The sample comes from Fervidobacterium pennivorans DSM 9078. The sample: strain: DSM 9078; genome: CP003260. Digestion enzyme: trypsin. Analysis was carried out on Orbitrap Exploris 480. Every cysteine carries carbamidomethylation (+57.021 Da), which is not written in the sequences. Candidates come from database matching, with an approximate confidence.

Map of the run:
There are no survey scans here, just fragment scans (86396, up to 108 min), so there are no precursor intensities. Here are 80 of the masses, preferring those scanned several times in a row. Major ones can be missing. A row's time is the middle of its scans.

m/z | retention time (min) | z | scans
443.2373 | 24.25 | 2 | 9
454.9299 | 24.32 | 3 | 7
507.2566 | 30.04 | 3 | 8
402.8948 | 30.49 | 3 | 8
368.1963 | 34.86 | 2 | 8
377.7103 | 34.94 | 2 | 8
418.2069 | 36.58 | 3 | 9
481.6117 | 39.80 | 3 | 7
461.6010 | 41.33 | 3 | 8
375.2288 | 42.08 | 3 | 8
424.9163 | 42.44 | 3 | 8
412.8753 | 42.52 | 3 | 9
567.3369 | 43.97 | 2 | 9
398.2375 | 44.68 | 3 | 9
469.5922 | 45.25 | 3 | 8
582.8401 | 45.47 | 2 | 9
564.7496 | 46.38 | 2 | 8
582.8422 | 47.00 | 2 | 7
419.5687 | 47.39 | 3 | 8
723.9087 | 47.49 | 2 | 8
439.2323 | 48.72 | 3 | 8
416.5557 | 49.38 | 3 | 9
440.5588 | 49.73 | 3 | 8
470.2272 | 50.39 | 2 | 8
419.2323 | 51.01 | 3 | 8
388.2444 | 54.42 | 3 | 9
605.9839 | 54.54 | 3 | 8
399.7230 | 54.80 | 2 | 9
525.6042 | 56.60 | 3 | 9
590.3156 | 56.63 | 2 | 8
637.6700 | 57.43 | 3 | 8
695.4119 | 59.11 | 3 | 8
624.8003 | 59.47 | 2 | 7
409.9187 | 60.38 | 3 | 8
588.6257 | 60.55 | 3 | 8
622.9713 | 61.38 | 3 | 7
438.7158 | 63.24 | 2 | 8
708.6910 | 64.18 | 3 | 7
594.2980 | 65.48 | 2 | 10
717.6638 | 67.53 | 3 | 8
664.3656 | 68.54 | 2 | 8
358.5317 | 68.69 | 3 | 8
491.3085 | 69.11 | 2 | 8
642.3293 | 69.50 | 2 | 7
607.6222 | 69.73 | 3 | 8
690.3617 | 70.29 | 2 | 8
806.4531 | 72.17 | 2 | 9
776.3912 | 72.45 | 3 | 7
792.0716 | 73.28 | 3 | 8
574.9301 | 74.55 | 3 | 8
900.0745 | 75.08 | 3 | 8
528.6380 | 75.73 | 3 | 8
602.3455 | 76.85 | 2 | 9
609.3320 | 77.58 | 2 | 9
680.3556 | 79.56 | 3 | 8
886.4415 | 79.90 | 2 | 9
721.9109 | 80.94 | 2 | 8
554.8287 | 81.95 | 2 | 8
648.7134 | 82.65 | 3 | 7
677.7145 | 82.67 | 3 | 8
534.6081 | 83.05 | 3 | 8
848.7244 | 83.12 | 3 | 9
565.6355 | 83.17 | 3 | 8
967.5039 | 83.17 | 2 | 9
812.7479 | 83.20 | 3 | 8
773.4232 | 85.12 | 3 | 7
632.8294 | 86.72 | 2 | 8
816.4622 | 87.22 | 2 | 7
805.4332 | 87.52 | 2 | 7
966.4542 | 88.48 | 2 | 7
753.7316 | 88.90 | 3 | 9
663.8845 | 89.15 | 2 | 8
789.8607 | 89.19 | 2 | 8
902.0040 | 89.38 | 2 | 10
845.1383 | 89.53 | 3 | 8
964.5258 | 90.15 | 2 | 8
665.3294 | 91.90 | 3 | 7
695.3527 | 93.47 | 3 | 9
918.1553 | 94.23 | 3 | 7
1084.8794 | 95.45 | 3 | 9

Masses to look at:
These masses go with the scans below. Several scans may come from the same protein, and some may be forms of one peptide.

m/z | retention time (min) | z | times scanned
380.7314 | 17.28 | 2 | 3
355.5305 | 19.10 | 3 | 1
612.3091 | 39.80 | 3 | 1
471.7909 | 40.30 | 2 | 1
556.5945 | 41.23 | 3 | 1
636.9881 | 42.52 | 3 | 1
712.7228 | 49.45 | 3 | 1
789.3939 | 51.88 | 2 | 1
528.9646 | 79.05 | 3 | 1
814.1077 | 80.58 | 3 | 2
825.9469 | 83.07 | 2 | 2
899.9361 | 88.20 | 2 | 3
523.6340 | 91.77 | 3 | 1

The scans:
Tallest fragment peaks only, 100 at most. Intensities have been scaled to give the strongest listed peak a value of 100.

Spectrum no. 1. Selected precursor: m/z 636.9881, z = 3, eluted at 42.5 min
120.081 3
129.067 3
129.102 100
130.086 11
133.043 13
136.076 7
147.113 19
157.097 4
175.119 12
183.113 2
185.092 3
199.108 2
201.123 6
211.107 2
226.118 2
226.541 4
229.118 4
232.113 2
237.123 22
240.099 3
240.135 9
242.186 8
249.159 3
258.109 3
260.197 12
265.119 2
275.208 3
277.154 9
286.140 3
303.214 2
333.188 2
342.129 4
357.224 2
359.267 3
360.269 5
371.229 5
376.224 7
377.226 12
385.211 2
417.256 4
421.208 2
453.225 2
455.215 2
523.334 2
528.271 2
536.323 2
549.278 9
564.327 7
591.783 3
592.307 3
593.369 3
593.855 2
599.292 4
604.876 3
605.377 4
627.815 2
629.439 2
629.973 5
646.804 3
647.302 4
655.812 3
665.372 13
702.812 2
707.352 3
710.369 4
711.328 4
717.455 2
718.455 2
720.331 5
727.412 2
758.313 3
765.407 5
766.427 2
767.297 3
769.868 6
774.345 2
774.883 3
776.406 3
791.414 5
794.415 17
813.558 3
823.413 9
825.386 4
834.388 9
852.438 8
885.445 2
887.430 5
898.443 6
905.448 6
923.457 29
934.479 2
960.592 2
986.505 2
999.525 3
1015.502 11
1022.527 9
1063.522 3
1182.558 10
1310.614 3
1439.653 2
Suggested sequence: IKEVEQCVEETFNKR, probability 0.99
Source protein: Ferrous iron transport protein B (Ferpe_0793, H9UBL6)
Ion assignments:
m/z 175.119: y1 +R
m/z 303.214: y2 +K
m/z 417.256: y3 +N
m/z 564.327: y4 +F
m/z 665.372: y5 +T
m/z 333.188: y5 2+
m/z 794.415: y6 +E
m/z 923.457: y7 +E
m/z 1022.527: y8 +V
m/z 1182.558: y9 +C
m/z 591.783: y9 2+
m/z 1310.614: y10 +Q
m/z 655.812: y10 2+
m/z 1439.653: y11 +E
m/z 720.331: y11 2+
m/z 769.868: y12 2+ +V
m/z 834.388: y13 2+ +E
m/z 898.443: y14 2+ +K
m/z 599.292: y14 3+
m/z 242.186: b2 +IK
m/z 371.229: b3 +E
m/z 887.430: b7
m/z 986.505: b8 +V
m/z 776.406: y6-H2O
m/z 905.448: y7-H2O
m/z 453.225: y7-H2O 2+
m/z 646.804: y10-H2O 2+
m/z 647.302: y10-NH3 2+
m/z 711.328: y11-H2O 2+
m/z 825.386: y13-H2O 2+
m/z 710.369: b6-NH3
m/z 120.081: imm F
m/z 133.043: imm C(cam)

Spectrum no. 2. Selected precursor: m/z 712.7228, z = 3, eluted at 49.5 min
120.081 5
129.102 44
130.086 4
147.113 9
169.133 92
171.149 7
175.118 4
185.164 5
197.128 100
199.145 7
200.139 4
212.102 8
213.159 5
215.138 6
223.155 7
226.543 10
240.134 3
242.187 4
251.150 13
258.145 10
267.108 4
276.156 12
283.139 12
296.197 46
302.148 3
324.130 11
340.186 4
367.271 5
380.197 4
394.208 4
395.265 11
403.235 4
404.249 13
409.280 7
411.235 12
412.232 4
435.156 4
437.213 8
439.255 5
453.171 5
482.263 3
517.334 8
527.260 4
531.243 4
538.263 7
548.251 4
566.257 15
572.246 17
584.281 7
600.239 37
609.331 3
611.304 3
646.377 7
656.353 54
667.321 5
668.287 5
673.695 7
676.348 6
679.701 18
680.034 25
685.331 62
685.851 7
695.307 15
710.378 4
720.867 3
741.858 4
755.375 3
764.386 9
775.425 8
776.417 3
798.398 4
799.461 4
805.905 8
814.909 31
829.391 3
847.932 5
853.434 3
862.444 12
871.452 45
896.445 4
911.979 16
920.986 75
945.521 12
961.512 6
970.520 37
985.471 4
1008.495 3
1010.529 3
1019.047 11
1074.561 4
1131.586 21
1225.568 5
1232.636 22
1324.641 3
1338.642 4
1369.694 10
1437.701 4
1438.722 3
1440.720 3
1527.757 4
Suggested sequence: VPVVLTSAHTGEGIEELKEK, probability 0.99
Source protein: Ferrous iron transport protein B (Ferpe_0793, H9UBL6)
Ion assignments:
m/z 147.113: y1 +K
m/z 276.156: y2 +E
m/z 404.249: y3 +K
m/z 517.334: y4 +L
m/z 646.377: y5 +E
m/z 775.425: y6 +E
m/z 945.521: y8 +GI
m/z 1074.561: y9 +E
m/z 1131.586: y10 +G
m/z 1232.636: y11 +T
m/z 1369.694: y12 +H
m/z 1440.720: y13 +A
m/z 720.867: y13 2+
m/z 1527.757: y14 +S
m/z 764.386: y14 2+
m/z 814.909: y15 2+ +T
m/z 871.452: y16 2+ +L
m/z 920.986: y17 2+ +V
m/z 970.520: y18 2+ +V
m/z 1019.047: y19 2+ +P
m/z 679.701: y19 3+
m/z 197.128: b2 +VP
m/z 296.197: b3 +V
m/z 395.265: b4 +V
m/z 129.102: y1-H2O
m/z 130.086: y1-NH3
m/z 258.145: y2-H2O
m/z 676.348: y12-H2O 2+
m/z 755.375: y14-H2O 2+
m/z 805.905: y15-H2O 2+
m/z 862.444: y16-H2O 2+
m/z 911.979: y17-H2O 2+
m/z 961.512: y18-H2O 2+
m/z 1010.529: y19-NH3 2+
m/z 169.133: a2
m/z 367.271: a4
m/z 171.149: VV-CO internal
m/z 185.164: VL-CO internal
m/z 199.145: VV internal
m/z 213.159: VL internal
m/z 215.138: LT internal
m/z 242.187: LK internal
m/z 409.280: PVVL internal
m/z 680.034: y19 3+ iso1

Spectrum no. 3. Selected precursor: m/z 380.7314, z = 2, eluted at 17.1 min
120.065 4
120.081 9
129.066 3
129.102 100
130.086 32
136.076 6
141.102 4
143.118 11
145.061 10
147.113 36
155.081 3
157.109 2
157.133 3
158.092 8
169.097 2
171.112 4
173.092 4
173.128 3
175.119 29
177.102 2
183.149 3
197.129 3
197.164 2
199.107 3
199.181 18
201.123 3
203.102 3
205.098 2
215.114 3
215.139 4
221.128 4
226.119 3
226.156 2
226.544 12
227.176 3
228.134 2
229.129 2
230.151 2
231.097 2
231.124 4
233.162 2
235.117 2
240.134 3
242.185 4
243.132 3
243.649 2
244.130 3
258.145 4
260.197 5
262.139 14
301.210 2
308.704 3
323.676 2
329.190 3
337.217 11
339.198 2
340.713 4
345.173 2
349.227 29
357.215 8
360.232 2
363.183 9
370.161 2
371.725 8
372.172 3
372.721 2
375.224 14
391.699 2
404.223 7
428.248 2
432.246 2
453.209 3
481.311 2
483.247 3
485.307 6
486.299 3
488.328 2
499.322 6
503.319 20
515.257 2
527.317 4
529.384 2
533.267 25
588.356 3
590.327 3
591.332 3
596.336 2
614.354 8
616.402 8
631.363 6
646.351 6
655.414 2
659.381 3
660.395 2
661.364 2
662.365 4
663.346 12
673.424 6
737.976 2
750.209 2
Suggested sequence: SGIKIDK, probability 0.99
Source protein: Ferrous iron transport protein B (Ferpe_0793, H9UBL6)
Ion assignments:
m/z 147.113: y1 +K
m/z 262.139: y2 +D
m/z 375.224: y3 +I
m/z 503.319: y4 +K
m/z 616.402: y5 +I
m/z 308.704: y5 2+
m/z 673.424: y6 +G
m/z 337.217: y6 2+
m/z 145.061: b2 +SG
m/z 258.145: b3 +I
m/z 499.322: b5 +KI
m/z 614.354: b6 +D
m/z 129.102: y1-H2O
m/z 130.086: y1-NH3
m/z 244.130: y2-H2O
m/z 357.215: y3-H2O
m/z 485.307: y4-H2O
m/z 243.649: y4-NH3 2+
m/z 655.414: y6-H2O
m/z 240.134: b3-H2O
m/z 481.311: b5-H2O
m/z 596.336: b6-H2O
m/z 230.151: a3
m/z 371.725: parent-H2O 2+

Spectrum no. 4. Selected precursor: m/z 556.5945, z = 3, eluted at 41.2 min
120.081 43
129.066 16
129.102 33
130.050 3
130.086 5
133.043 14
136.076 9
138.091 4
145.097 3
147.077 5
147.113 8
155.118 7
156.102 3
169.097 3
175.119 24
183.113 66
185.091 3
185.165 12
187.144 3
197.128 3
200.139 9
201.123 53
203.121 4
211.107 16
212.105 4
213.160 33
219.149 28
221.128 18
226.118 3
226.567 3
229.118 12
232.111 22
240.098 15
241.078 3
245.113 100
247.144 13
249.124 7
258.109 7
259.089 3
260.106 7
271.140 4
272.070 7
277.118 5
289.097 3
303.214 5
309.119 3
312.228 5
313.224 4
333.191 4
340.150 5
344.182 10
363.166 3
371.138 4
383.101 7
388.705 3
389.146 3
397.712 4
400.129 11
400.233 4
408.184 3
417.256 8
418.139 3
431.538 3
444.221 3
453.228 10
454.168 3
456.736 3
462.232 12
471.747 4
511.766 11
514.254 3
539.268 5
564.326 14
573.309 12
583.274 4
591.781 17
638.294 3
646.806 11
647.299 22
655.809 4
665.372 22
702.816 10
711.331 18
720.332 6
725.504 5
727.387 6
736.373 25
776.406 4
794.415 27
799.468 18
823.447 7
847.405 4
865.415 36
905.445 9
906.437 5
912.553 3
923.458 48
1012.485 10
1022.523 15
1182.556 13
Compared with scan 1, the neutral mass is about 241.18 Da lighter. Shared peaks include scan 1's y5 2+, y6, y7, y8, y9, y9 2+, y10 2+ and y11 2+.
Suggested sequence: EVEQCVEETFNKR, probability 0.99
Source protein: Ferrous iron transport protein B (Ferpe_0793, H9UBL6)
Ion assignments:
m/z 175.119: y1 +R
m/z 303.214: y2 +K
m/z 417.256: y3 +N
m/z 564.326: y4 +F
m/z 665.372: y5 +T
m/z 333.191: y5 2+
m/z 794.415: y6 +E
m/z 397.712: y6 2+
m/z 923.458: y7 +E
m/z 462.232: y7 2+
m/z 1022.523: y8 +V
m/z 511.766: y8 2+
m/z 1182.556: y9 +C
m/z 591.781: y9 2+
m/z 655.809: y10 2+ +Q
m/z 720.332: y11 2+ +E
m/z 229.118: b2 +EV
m/z 400.233: y3-NH3
m/z 776.406: y6-H2O
m/z 388.705: y6-H2O 2+
m/z 905.445: y7-H2O
m/z 906.437: y7-NH3
m/z 453.228: y7-H2O 2+
m/z 583.274: y9-NH3 2+
m/z 646.806: y10-H2O 2+
m/z 647.299: y10-NH3 2+
m/z 711.331: y11-H2O 2+
m/z 211.107: b2-H2O
m/z 340.150: b3-H2O
m/z 201.123: a2
m/z 363.166: TFN internal
m/z 371.138: CVE-H2O internal
m/z 389.146: CVE internal
m/z 400.129: EQC-H2O internal
m/z 418.139: EQC internal
m/z 120.081: imm F
m/z 133.043: imm C(cam)
Apparently also in the isolation window: VFEYGNNIR, 2+, precursor 556.28. Ions: b2 247.144, y5 573.309, y6 736.373, y7 865.415, y8 1012.485

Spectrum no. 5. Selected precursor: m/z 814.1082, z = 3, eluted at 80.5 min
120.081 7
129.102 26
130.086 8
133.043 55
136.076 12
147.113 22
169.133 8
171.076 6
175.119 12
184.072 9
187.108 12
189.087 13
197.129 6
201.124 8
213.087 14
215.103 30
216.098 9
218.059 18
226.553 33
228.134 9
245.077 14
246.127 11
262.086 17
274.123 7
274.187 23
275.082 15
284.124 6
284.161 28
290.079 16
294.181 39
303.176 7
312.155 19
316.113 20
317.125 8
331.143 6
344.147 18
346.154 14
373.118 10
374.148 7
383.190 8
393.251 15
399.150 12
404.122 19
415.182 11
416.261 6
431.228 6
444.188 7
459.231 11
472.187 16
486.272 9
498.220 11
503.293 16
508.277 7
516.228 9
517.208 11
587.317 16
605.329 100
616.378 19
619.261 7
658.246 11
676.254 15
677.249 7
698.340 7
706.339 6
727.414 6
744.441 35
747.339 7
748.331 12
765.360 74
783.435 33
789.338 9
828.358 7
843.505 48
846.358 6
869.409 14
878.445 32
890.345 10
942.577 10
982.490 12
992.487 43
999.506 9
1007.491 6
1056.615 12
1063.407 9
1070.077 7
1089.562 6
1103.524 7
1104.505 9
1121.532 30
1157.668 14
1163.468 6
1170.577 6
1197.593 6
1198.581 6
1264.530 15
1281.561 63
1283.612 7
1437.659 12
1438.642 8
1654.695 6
Suggested sequence: TSIPSTKYEYITNVVQLSIQR, probability 0.99
Source protein: Ferrous iron transport protein B (Ferpe_0793, H9UBL6)
Ion assignments:
m/z 175.119: y1 +R
m/z 303.176: y2 +Q
m/z 416.261: y3 +I
m/z 503.293: y4 +S
m/z 616.378: y5 +L
m/z 744.441: y6 +Q
m/z 843.505: y7 +V
m/z 942.577: y8 +V
m/z 1056.615: y9 +N
m/z 1157.668: y10 +T
m/z 1070.077: y18 2+
m/z 189.087: b2 +TS
m/z 1007.491: b9
m/z 1170.577: b10 +Y
m/z 486.272: y4-NH3
m/z 727.414: y6-NH3
m/z 171.076: b2-H2O
m/z 284.161: b3-H2O
m/z 136.076: imm Y
Apparently also in the isolation window: VDEATCIGCGVCENLCPDVFK, 3+, precursor 815.02. Ions: y1 147.113, b2 215.103, y2 294.181, b3 344.147, y3 393.251, b4 415.182, y4 508.277, b5 516.228, y5 605.329, y6 765.360, y7 878.445, y8 992.487, y9 1121.532, y10 1281.561, y12 1437.659, y14 1654.695

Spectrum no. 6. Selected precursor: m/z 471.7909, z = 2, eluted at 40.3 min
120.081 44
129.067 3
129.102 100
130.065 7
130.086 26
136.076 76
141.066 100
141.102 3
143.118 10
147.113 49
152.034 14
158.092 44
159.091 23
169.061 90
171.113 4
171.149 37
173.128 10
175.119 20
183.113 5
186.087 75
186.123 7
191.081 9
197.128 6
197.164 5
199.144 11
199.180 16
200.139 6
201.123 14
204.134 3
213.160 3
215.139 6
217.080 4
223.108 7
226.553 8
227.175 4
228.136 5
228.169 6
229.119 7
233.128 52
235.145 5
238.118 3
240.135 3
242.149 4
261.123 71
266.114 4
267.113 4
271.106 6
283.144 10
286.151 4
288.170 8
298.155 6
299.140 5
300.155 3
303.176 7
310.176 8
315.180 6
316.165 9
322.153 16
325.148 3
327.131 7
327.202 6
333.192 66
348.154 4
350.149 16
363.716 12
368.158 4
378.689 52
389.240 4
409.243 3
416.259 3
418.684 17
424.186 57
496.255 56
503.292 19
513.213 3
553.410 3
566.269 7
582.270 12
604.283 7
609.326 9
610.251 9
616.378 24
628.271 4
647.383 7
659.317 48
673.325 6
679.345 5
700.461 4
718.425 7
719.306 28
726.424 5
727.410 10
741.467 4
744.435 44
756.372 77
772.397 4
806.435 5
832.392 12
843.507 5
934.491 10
Relative to scan 5, this peptide measures about 1497.74 Da lighter. Recurring here: scan 5's y1, y2, y3, y4, y5, y6 and y7.
Suggested sequence: VVQLSIQR, probability 0.90
Source protein: Ferrous iron transport protein B (Ferpe_0793, H9UBL6)
Ion assignments:
m/z 175.119: y1 +R
m/z 303.176: y2 +Q
m/z 416.259: y3 +I
m/z 503.292: y4 +S
m/z 616.378: y5 +L
m/z 744.435: y6 +Q
m/z 843.507: y7 +V
m/z 199.144: b2 +VV
m/z 327.202: b3 +Q
m/z 158.092: y1-NH3
m/z 286.151: y2-NH3
m/z 726.424: y6-H2O
m/z 727.410: y6-NH3
m/z 363.716: y6-H2O 2+
m/z 310.176: b3-NH3
m/z 171.149: a2

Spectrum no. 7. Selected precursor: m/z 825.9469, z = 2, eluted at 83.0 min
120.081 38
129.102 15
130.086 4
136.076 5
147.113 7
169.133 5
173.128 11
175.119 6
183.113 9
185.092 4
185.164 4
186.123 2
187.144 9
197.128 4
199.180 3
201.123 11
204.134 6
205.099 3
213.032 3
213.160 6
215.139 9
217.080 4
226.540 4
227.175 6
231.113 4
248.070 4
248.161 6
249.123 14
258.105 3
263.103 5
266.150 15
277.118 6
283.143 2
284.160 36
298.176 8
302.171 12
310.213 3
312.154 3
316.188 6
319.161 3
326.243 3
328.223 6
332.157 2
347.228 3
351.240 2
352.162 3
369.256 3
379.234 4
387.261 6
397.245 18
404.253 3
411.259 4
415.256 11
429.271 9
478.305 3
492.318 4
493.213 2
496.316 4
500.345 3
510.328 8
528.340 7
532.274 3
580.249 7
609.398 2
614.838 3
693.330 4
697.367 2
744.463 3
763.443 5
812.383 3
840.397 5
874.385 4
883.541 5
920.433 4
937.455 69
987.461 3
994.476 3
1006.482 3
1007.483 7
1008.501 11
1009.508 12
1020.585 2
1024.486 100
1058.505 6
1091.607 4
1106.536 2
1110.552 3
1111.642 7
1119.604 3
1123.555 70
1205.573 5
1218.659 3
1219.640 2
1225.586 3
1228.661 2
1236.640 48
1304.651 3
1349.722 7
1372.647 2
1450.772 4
Suggested sequence: VTTILVSPFISCSAR, probability 0.99
Source protein: Ferrous iron transport protein B (Ferpe_0793, H9UBL6)
Ion assignments:
m/z 175.119: y1 +R
m/z 493.213: y4 +CSA
m/z 580.249: y5 +S
m/z 693.330: y6 +I
m/z 840.397: y7 +F
m/z 937.455: y8 +P
m/z 1024.486: y9 +S
m/z 1123.555: y10 +V
m/z 1236.640: y11 +L
m/z 1349.722: y12 +I
m/z 1450.772: y13 +T
m/z 201.123: b2 +VT
m/z 302.171: b3 +T
m/z 415.256: b4 +I
m/z 528.340: b5 +L
m/z 920.433: y8-NH3
m/z 1006.482: y9-H2O
m/z 1106.536: y10-NH3
m/z 183.113: b2-H2O
m/z 284.160: b3-H2O
m/z 397.245: b4-H2O
m/z 510.328: b5-H2O
m/z 609.398: b6-H2O
m/z 173.128: a2
m/z 387.261: a4
m/z 500.345: a5
m/z 185.092: SP internal
m/z 185.164: LV-CO internal
m/z 187.144: TI-CO internal
m/z 197.128: TI-H2O internal
m/z 199.180: IL-CO internal
m/z 213.160: LV internal
m/z 215.139: TI internal
m/z 227.175: IL internal
m/z 248.070: SC internal
m/z 298.176: TTI-H2O internal
m/z 310.213: TIL-H2O internal
m/z 316.188: TTI internal
m/z 326.243: ILV internal
m/z 328.223: TIL internal
m/z 332.157: SPF internal
m/z 429.271: TTIL internal
m/z 120.081: imm F

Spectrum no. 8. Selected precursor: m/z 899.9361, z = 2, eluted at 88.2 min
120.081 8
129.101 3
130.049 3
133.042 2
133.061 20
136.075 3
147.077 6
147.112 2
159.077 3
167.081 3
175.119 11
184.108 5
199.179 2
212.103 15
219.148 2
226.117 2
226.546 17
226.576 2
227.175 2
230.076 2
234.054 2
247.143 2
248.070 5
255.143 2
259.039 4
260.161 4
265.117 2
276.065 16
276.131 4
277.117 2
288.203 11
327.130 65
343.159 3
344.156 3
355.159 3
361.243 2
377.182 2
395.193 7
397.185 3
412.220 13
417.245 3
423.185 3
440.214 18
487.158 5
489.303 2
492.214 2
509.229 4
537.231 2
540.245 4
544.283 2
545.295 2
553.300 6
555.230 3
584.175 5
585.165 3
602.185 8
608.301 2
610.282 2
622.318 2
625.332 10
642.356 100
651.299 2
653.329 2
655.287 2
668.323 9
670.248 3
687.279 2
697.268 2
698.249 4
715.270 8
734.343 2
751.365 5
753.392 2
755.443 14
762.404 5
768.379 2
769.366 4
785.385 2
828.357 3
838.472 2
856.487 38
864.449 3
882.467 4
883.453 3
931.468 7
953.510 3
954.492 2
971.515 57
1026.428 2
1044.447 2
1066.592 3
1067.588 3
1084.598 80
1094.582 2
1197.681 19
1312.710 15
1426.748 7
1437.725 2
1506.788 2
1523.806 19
Suggested sequence: DCPNDILDTIPQEIR, probability 0.99
Source protein: Ferrous iron transport protein B (Ferpe_0793, H9UBL6)
Ion assignments:
m/z 175.119: y1 +R
m/z 288.203: y2 +I
m/z 417.245: y3 +E
m/z 642.356: y5 +PQ
m/z 755.443: y6 +I
m/z 856.487: y7 +T
m/z 971.515: y8 +D
m/z 1084.598: y9 +L
m/z 1197.681: y10 +I
m/z 1312.710: y11 +D
m/z 1426.748: y12 +N
m/z 1523.806: y13 +P
m/z 762.404: y13 2+
m/z 276.065: b2 +DC
m/z 487.158: b4 +PN
m/z 602.185: b5 +D
m/z 715.270: b6 +I
m/z 828.357: b7 +L
m/z 625.332: y5-NH3
m/z 838.472: y7-H2O
m/z 953.510: y8-H2O
m/z 954.492: y8-NH3
m/z 1066.592: y9-H2O
m/z 1506.788: y13-NH3
m/z 584.175: b5-H2O
m/z 585.165: b5-NH3
m/z 698.249: b6-NH3
m/z 1026.428: b9-H2O
m/z 248.070: a2
m/z 687.279: a6
m/z 184.108: PN-CO internal
m/z 199.179: IL-CO internal
m/z 212.103: PN internal
m/z 226.117: PQ internal
m/z 227.175: IL internal
m/z 230.076: ND internal
m/z 327.130: PND internal
m/z 343.159: NDI internal
m/z 355.159: PQE internal
m/z 440.214: PNDI internal
m/z 553.300: PNDIL internal
m/z 668.323: PNDILD internal
m/z 133.042: imm C(cam)
m/z 1067.588: y9-H2O iso1

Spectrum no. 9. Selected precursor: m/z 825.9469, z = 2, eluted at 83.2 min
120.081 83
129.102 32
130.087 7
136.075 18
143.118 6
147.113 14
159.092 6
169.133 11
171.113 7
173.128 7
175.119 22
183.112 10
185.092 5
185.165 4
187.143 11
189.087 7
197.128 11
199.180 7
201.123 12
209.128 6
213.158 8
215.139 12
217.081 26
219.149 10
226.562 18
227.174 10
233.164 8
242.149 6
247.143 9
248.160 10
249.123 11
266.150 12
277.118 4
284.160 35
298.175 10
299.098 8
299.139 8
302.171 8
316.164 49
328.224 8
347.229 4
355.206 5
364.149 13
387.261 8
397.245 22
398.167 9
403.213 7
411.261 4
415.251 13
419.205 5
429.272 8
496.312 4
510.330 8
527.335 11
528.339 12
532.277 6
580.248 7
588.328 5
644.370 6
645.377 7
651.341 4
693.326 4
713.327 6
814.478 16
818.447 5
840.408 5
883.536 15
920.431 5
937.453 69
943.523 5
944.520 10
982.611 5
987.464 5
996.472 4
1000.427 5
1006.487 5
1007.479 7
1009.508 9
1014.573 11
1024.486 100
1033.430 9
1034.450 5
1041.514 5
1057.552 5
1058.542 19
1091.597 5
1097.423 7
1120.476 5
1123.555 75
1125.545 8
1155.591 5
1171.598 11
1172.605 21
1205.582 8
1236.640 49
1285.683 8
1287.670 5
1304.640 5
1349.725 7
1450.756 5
The same precursor as scan 7 and at about the same time. The peaks in common include that scan's y6, y7, y8, y9, y10, y11, y12 and y13.
Suggested sequence: VTTILVSPFISCSAR, probability 0.99
Source protein: Ferrous iron transport protein B (Ferpe_0793, H9UBL6)
Ion assignments:
m/z 175.119: y1 +R
m/z 580.248: y5
m/z 693.326: y6 +I
m/z 840.408: y7 +F
m/z 937.453: y8 +P
m/z 1024.486: y9 +S
m/z 1123.555: y10 +V
m/z 1236.640: y11 +L
m/z 1349.725: y12 +I
m/z 1450.756: y13 +T
m/z 201.123: b2 +VT
m/z 302.171: b3 +T
m/z 415.251: b4 +I
m/z 528.339: b5 +L
m/z 316.164: y3-NH3
m/z 920.431: y8-NH3
m/z 1006.487: y9-H2O
m/z 183.112: b2-H2O
m/z 284.160: b3-H2O
m/z 397.245: b4-H2O
m/z 510.330: b5-H2O
m/z 173.128: a2
m/z 387.261: a4
m/z 185.092: SP internal
m/z 185.165: LV-CO internal
m/z 187.143: TI-CO internal
m/z 197.128: TI-H2O internal
m/z 199.180: IL-CO internal
m/z 213.158: LV internal
m/z 215.139: TI internal
m/z 227.174: IL internal
m/z 328.224: TIL internal
m/z 429.272: TTIL internal
m/z 120.081: imm F
Apparently also in the isolation window: SEFLNNEGINELLR, 2+, precursor 824.42. Ions: b2 217.081, b3 364.149, y5 644.370, y7 814.478, y8 943.523, y10 1171.598

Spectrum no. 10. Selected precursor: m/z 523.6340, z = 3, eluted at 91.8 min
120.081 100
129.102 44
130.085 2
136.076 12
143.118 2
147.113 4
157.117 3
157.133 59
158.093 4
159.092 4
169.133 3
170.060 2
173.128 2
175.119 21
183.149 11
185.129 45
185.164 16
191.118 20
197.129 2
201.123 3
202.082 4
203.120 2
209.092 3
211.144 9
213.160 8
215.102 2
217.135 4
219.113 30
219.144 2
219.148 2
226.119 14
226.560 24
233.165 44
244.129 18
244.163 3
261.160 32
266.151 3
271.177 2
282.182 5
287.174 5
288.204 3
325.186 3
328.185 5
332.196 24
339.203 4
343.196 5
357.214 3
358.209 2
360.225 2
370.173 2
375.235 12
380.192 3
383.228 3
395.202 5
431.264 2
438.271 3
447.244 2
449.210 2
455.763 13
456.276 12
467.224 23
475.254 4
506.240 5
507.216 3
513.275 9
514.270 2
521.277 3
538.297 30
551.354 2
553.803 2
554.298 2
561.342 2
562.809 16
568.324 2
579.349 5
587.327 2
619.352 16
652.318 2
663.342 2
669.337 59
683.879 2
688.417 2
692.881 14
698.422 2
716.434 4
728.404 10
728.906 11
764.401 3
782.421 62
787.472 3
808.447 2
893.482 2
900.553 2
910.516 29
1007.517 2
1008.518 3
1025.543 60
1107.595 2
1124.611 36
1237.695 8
Suggested sequence: IAFLVDKLMYSLR, probability 0.99
Source protein: Ferrous iron transport protein B (Ferpe_0793, H9UBL6)
Ion assignments:
m/z 175.119: y1 +R
m/z 288.204: y2 +L
m/z 375.235: y3 +S
m/z 538.297: y4 +Y
m/z 669.337: y5 +M
m/z 782.421: y6 +L
m/z 910.516: y7 +K
m/z 455.763: y7 2+
m/z 1025.543: y8 +D
m/z 513.275: y8 2+
m/z 1124.611: y9 +V
m/z 562.809: y9 2+
m/z 1237.695: y10 +L
m/z 619.352: y10 2+
m/z 692.881: y11 2+ +F
m/z 728.404: y12 2+ +A
m/z 185.129: b2 +IA
m/z 332.196: b3 +F
m/z 787.472: b7
m/z 900.553: b8 +L
m/z 158.093: y1-NH3
m/z 271.177: y2-NH3
m/z 358.209: y3-NH3
m/z 893.482: y7-NH3
m/z 447.244: y7-NH3 2+
m/z 1008.518: y8-NH3
m/z 1107.595: y9-NH3
m/z 553.803: y9-H2O 2+
m/z 554.298: y9-NH3 2+
m/z 683.879: y11-H2O 2+
m/z 157.133: a2
m/z 173.128: SL-CO internal
m/z 185.164: LV-CO internal
m/z 191.118: AF-CO internal
m/z 201.123: SL internal
m/z 213.160: LV internal
m/z 215.102: VD internal
m/z 219.113: AF internal
m/z 233.165: FL-CO internal
m/z 244.129: DK internal
m/z 261.160: FL internal
m/z 328.185: LVD internal
m/z 343.196: VDK internal
m/z 357.214: DKL internal
m/z 360.225: FLV internal
m/z 431.264: AFLV internal
m/z 475.254: FLVD internal
m/z 120.081: imm F
m/z 136.076: imm Y
m/z 728.906: y12 2+ iso1

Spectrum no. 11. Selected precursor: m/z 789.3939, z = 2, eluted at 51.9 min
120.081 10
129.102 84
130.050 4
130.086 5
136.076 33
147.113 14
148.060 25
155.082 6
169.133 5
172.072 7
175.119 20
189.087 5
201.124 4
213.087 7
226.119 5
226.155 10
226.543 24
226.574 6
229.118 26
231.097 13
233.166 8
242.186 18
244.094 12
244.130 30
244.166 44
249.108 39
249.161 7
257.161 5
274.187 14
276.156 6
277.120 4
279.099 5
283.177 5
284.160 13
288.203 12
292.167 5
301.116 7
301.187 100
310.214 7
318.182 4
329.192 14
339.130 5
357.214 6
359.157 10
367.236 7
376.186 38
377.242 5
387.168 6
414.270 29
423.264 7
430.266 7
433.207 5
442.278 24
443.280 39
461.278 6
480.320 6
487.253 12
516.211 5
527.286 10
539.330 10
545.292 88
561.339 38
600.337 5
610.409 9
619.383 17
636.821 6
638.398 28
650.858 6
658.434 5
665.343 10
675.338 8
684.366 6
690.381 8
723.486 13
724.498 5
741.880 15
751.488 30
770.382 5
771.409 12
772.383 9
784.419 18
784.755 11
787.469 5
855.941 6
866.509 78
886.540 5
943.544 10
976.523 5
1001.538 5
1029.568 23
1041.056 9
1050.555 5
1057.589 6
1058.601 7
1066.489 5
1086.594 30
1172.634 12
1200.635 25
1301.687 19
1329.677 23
Suggested sequence: ATRPIVIDYGNETE, probability 0.99
Source protein: Ferrous iron transport protein B (Ferpe_0793, H9UBL6)
Ion assignments:
m/z 148.060: y1 +E
m/z 249.108: y2 +T
m/z 329.192: b3 +ATR
m/z 539.330: b5 +PI
m/z 638.398: b6 +V
m/z 751.488: b7 +I
m/z 866.509: b8 +D
m/z 1029.568: b9 +Y
m/z 1086.594: b10 +G
m/z 1200.635: b11 +N
m/z 1329.677: b12 +E
m/z 665.343: b12 2+
m/z 130.050: y1-H2O
m/z 231.097: y2-H2O
m/z 155.082: b2-H2O
m/z 367.236: b7-H2O 2+
m/z 723.486: a7
m/z 1058.601: a10
m/z 1172.634: a11
m/z 1301.687: a12
m/z 301.116: GNE internal
m/z 310.214: PIV internal
m/z 136.076: imm Y

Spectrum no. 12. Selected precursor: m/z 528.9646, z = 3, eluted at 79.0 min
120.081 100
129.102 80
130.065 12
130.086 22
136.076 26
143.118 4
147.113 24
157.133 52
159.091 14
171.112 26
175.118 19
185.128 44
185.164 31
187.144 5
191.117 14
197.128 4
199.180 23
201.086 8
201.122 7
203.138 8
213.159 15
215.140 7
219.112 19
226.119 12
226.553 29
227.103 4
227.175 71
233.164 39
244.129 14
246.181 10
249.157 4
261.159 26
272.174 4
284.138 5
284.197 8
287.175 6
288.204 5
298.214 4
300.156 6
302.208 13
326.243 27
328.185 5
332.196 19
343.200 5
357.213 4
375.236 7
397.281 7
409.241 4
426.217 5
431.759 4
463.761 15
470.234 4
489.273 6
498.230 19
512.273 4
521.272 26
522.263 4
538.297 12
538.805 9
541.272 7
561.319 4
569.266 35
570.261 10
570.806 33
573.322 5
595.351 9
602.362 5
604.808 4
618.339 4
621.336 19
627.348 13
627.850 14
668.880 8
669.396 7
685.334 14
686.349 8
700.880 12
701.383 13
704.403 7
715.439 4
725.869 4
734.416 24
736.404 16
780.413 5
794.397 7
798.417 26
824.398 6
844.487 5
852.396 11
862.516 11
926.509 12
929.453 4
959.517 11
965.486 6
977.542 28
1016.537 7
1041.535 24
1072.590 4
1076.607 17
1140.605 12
Relative to scan 10, this peptide measures about 15.99 Da heavier. Recurring here: that scan's b2, b3, y1, y2, y3 and y4. Shifted by that mass, divided by the ion's charge: that scan's y5 to 685.334, y6 to 798.417, y7 to 926.509, y7 2+ to 463.761, y8 to 1041.535.
Suggested sequence: IAFLVDKLM(ox)YSLR, probability 0.99
Source protein: Ferrous iron transport protein B (Ferpe_0793, H9UBL6)
Ion assignments:
m/z 175.118: y1 +R
m/z 288.204: y2 +L
m/z 375.236: y3 +S
m/z 538.297: y4 +Y
m/z 685.334: y5 +M(ox)
m/z 798.417: y6 +L
m/z 926.509: y7 +K
m/z 463.761: y7 2+
m/z 1041.535: y8 +D
m/z 521.272: y8 2+
m/z 1140.605: y9 +V
m/z 570.806: y9 2+
m/z 627.348: y10 2+ +L
m/z 700.880: y11 2+ +F
m/z 736.404: y12 2+ +A
m/z 185.128: b2 +IA
m/z 332.196: b3 +F
m/z 621.336: y5-CH4SO
m/z 734.416: y6-CH4SO
m/z 780.413: y6-H2O
m/z 862.516: y7-CH4SO
m/z 431.759: y7-CH4SO 2+
m/z 977.542: y8-CH4SO
m/z 489.273: y8-CH4SO 2+
m/z 512.273: y8-H2O 2+
m/z 1076.607: y9-CH4SO
m/z 538.805: y9-CH4SO 2+
m/z 595.351: y10-CH4SO 2+
m/z 618.339: y10-H2O 2+
m/z 668.880: y11-CH4SO 2+
m/z 704.403: y12-CH4SO 2+
m/z 157.133: a2
m/z 328.185: LVD internal
m/z 357.213: DKL internal
m/z 120.081: imm F
m/z 136.076: imm Y
m/z 627.850: y10 2+ iso1
m/z 701.383: y11 2+ iso1

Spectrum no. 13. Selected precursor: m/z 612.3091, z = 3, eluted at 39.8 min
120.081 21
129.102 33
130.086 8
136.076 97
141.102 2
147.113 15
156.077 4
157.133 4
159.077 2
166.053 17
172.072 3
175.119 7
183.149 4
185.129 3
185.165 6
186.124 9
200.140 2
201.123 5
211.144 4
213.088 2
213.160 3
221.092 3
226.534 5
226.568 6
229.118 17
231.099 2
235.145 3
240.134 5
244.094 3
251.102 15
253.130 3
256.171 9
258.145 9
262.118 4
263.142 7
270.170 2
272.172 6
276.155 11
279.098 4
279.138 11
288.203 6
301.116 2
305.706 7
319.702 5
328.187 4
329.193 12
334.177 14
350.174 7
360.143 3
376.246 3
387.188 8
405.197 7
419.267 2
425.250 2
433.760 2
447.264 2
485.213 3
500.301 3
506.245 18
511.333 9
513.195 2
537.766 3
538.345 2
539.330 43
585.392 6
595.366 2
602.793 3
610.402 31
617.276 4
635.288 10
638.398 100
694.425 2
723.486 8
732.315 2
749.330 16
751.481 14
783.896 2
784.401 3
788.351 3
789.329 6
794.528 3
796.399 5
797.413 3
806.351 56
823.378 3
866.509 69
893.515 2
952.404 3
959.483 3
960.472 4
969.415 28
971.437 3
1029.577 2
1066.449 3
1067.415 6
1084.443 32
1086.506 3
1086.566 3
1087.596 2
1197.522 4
Against scan 11, the neutral mass is about 257.13 Da heavier. The peaks in common include that scan's b3, b5, b6, b7, b8 and b9. Shifted by that mass: scan 11's y1 to 405.197 (y3 here), y2 to 506.245 (y4 here).
Suggested sequence: ATRPIVIDYGNETEEK, probability 0.99
Source protein: Ferrous iron transport protein B (Ferpe_0793, H9UBL6)
Ion assignments:
m/z 147.113: y1 +K
m/z 276.155: y2 +E
m/z 405.197: y3 +E
m/z 506.245: y4 +T
m/z 635.288: y5 +E
m/z 749.330: y6 +N
m/z 806.351: y7 +G
m/z 969.415: y8 +Y
m/z 485.213: y8 2+
m/z 1084.443: y9 +D
m/z 1197.522: y10 +I
m/z 329.193: b3 +ATR
m/z 539.330: b5 +PI
m/z 270.170: b5 2+
m/z 638.398: b6 +V
m/z 319.702: b6 2+
m/z 751.481: b7 +I
m/z 376.246: b7 2+
m/z 866.509: b8 +D
m/z 433.760: b8 2+
m/z 1029.577: b9 +Y
m/z 129.102: y1-H2O
m/z 130.086: y1-NH3
m/z 258.145: y2-H2O
m/z 387.188: y3-H2O
m/z 617.276: y5-H2O
m/z 789.329: y7-NH3
m/z 1067.415: y9-NH3
m/z 511.333: a5
m/z 610.402: a6
m/z 723.486: a7
m/z 172.072: GN internal
m/z 183.149: PI-CO internal
m/z 185.165: IV-CO internal
m/z 201.123: ID-CO internal
m/z 211.144: PI internal
m/z 213.088: ET-H2O internal
m/z 213.160: IV internal
m/z 221.092: YG internal
m/z 229.118: ID internal
m/z 231.099: ET internal
m/z 244.094: NE internal
m/z 251.102: DY-CO internal
m/z 279.098: DY internal
m/z 301.116: GNE internal
m/z 328.187: VID internal
m/z 360.143: ETE internal
m/z 136.076: imm Y

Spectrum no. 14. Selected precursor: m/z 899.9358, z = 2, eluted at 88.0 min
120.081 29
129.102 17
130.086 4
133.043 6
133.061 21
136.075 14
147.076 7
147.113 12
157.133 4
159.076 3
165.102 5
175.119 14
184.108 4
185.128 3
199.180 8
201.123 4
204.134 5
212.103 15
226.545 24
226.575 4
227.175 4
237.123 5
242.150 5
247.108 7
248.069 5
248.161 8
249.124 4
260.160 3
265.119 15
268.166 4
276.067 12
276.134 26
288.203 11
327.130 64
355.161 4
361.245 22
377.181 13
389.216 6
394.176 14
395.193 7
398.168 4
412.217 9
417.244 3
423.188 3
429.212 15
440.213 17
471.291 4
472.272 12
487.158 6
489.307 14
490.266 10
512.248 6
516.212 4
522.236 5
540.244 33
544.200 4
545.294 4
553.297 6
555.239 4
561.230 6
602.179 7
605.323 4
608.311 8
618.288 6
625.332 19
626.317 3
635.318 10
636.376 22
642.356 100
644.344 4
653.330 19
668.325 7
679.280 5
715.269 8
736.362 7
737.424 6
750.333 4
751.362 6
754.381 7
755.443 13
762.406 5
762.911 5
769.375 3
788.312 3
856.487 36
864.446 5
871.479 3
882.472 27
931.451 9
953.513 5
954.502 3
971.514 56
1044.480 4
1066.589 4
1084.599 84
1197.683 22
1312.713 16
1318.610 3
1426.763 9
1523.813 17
Same precursor as scan 8 and at about the same time. The peaks in common include scan 8's y7, y8, y9, y10, y11, y12, y13 and y13 2+.
Suggested sequence: DCPNDILDTIPQEIR, probability 0.99
Source protein: Ferrous iron transport protein B (Ferpe_0793, H9UBL6)
Ion assignments:
m/z 175.119: y1 +R
m/z 288.203: y2 +I
m/z 417.244: y3 +E
m/z 545.294: y4 +Q
m/z 642.356: y5 +P
m/z 755.443: y6 +I
m/z 856.487: y7 +T
m/z 971.514: y8 +D
m/z 1084.599: y9 +L
m/z 1197.683: y10 +I
m/z 1312.713: y11 +D
m/z 1426.763: y12 +N
m/z 1523.813: y13 +P
m/z 762.406: y13 2+
m/z 276.067: b2 +DC
m/z 487.158: b4 +PN
m/z 602.179: b5 +D
m/z 715.269: b6 +I
m/z 625.332: y5-NH3
m/z 737.424: y6-H2O
m/z 953.513: y8-H2O
m/z 954.502: y8-NH3
m/z 1066.589: y9-H2O
m/z 248.069: a2
m/z 327.130: PND internal
m/z 355.161: PQE internal
m/z 440.213: PNDI internal
m/z 553.297: PNDIL internal
m/z 668.325: PNDILD internal
m/z 133.043: imm C(cam)
m/z 762.911: y13 2+ iso1

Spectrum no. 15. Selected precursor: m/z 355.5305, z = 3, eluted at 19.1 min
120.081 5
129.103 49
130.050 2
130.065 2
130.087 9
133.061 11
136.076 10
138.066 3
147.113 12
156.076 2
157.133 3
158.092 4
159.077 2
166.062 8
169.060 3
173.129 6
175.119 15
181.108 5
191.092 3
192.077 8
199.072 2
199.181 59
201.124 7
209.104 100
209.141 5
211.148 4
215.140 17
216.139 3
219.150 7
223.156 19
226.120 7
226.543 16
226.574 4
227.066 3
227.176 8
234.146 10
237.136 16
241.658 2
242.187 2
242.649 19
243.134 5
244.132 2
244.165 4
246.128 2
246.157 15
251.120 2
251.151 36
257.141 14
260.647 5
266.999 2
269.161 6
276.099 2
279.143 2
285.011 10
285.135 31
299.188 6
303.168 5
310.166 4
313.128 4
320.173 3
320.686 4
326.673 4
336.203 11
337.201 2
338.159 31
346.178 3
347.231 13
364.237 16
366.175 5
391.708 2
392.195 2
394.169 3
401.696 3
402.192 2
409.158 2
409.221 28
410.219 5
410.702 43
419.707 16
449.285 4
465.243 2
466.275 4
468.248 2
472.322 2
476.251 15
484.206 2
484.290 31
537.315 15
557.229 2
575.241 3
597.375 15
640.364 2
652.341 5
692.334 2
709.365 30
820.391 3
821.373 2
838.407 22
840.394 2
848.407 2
Suggested sequence: IIEGDKYAR, probability 0.99
Source protein: Ferrous iron transport protein B (Ferpe_0793, H9UBL6)
Ion assignments:
m/z 175.119: y1 +R
m/z 246.157: y2 +A
m/z 409.221: y3 +Y
m/z 537.315: y4 +K
m/z 269.161: y4 2+
m/z 652.341: y5 +D
m/z 326.673: y5 2+
m/z 709.365: y6 +G
m/z 838.407: y7 +E
m/z 419.707: y7 2+
m/z 476.251: y8 2+ +I
m/z 227.176: b2 +II
m/z 410.219: b7 2+
m/z 158.092: y1-NH3
m/z 392.195: y3-NH3
m/z 260.647: y4-NH3 2+
m/z 692.334: y6-NH3
m/z 346.178: y6-H2O 2+
m/z 820.391: y7-H2O
m/z 821.373: y7-NH3
m/z 410.702: y7-H2O 2+
m/z 320.173: b6-NH3 2+
m/z 199.181: a2
m/z 136.076: imm Y

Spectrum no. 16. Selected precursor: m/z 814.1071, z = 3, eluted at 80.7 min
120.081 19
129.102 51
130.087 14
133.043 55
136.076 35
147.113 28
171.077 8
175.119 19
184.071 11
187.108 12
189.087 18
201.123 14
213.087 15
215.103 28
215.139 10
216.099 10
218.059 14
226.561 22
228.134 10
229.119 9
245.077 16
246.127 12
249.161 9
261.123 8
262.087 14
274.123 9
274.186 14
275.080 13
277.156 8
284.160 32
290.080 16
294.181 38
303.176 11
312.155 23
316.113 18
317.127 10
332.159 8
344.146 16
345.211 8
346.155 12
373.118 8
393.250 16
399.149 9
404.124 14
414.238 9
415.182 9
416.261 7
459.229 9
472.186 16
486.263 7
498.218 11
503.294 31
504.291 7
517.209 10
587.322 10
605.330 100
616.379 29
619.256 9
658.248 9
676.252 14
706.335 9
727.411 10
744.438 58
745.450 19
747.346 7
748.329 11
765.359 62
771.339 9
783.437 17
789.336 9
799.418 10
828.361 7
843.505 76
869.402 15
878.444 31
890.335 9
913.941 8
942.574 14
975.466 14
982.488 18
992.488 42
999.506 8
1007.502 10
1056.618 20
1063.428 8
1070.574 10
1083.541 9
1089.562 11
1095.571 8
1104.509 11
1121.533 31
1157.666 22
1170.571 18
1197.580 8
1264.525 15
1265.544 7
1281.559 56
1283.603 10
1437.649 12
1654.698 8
Same precursor as scan 5 and at about the same time. Shared peaks include that scan's y3, y4, y5, y6, y7, y8, y9 and y10.
Suggested sequence: TSIPSTKYEYITNVVQLSIQR, probability 0.99
Source protein: Ferrous iron transport protein B (Ferpe_0793, H9UBL6)
Ion assignments:
m/z 175.119: y1 +R
m/z 303.176: y2 +Q
m/z 416.261: y3 +I
m/z 503.294: y4 +S
m/z 616.379: y5 +L
m/z 744.438: y6 +Q
m/z 843.505: y7 +V
m/z 942.574: y8 +V
m/z 1056.618: y9 +N
m/z 1157.666: y10 +T
m/z 189.087: b2 +TS
m/z 1007.502: b9
m/z 1170.571: b10 +Y
m/z 799.418: b14 2+
m/z 727.411: y6-NH3
m/z 171.077: b2-H2O
m/z 284.160: b3-H2O
m/z 414.238: PSTK internal
m/z 136.076: imm Y
Apparently also in the isolation window: VDEATCIGCGVCENLCPDVFK, 3+, precursor 815.02. Ions: y1 147.113, b2 215.103, y2 294.181, b3 344.146, y3 393.250, b4 415.182, y5 605.330, y6 765.359, y7 878.444, y8 992.488, y9 1121.533, y10 1281.559, y12 1437.649, y14 1654.698

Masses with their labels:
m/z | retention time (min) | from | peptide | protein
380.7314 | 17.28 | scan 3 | SGIKIDK | Ferrous iron transport protein B (H9UBL6)
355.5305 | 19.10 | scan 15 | IIEGDKYAR | Ferrous iron transport protein B (H9UBL6)
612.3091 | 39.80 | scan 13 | ATRPIVIDYGNETEEK | Ferrous iron transport protein B (H9UBL6)
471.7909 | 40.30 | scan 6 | VVQLSIQR | Ferrous iron transport protein B (H9UBL6)
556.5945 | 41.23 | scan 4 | EVEQCVEETFNKR | Ferrous iron transport protein B (H9UBL6)
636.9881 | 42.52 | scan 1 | IKEVEQCVEETFNKR | Ferrous iron transport protein B (H9UBL6)
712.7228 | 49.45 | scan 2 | VPVVLTSAHTGEGIEELKEK | Ferrous iron transport protein B (H9UBL6)
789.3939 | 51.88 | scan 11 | ATRPIVIDYGNETE | Ferrous iron transport protein B (H9UBL6)
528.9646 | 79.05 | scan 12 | IAFLVDKLM(ox)YSLR | Ferrous iron transport protein B (H9UBL6)
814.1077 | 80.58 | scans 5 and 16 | TSIPSTKYEYITNVVQLSIQR | Ferrous iron transport protein B (H9UBL6)
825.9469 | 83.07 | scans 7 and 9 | VTTILVSPFISCSAR | Ferrous iron transport protein B (H9UBL6)
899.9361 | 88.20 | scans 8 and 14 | DCPNDILDTIPQEIR | Ferrous iron transport protein B (H9UBL6)
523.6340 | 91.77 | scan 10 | IAFLVDKLMYSLR | Ferrous iron transport protein B (H9UBL6)

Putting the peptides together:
- Scans 1, 2, 3, 4, 5, 6, 7, 8, 9, 10, 11, 12, 13, 14, 15 and 16: 12 peptides of Ferrous iron transport protein B (Ferpe_0793, H9UBL6). These scans cover residues 123-129, 138-157, 165-195, 201-209, 215-250, 355-367 and 400-414 of its 633 residues.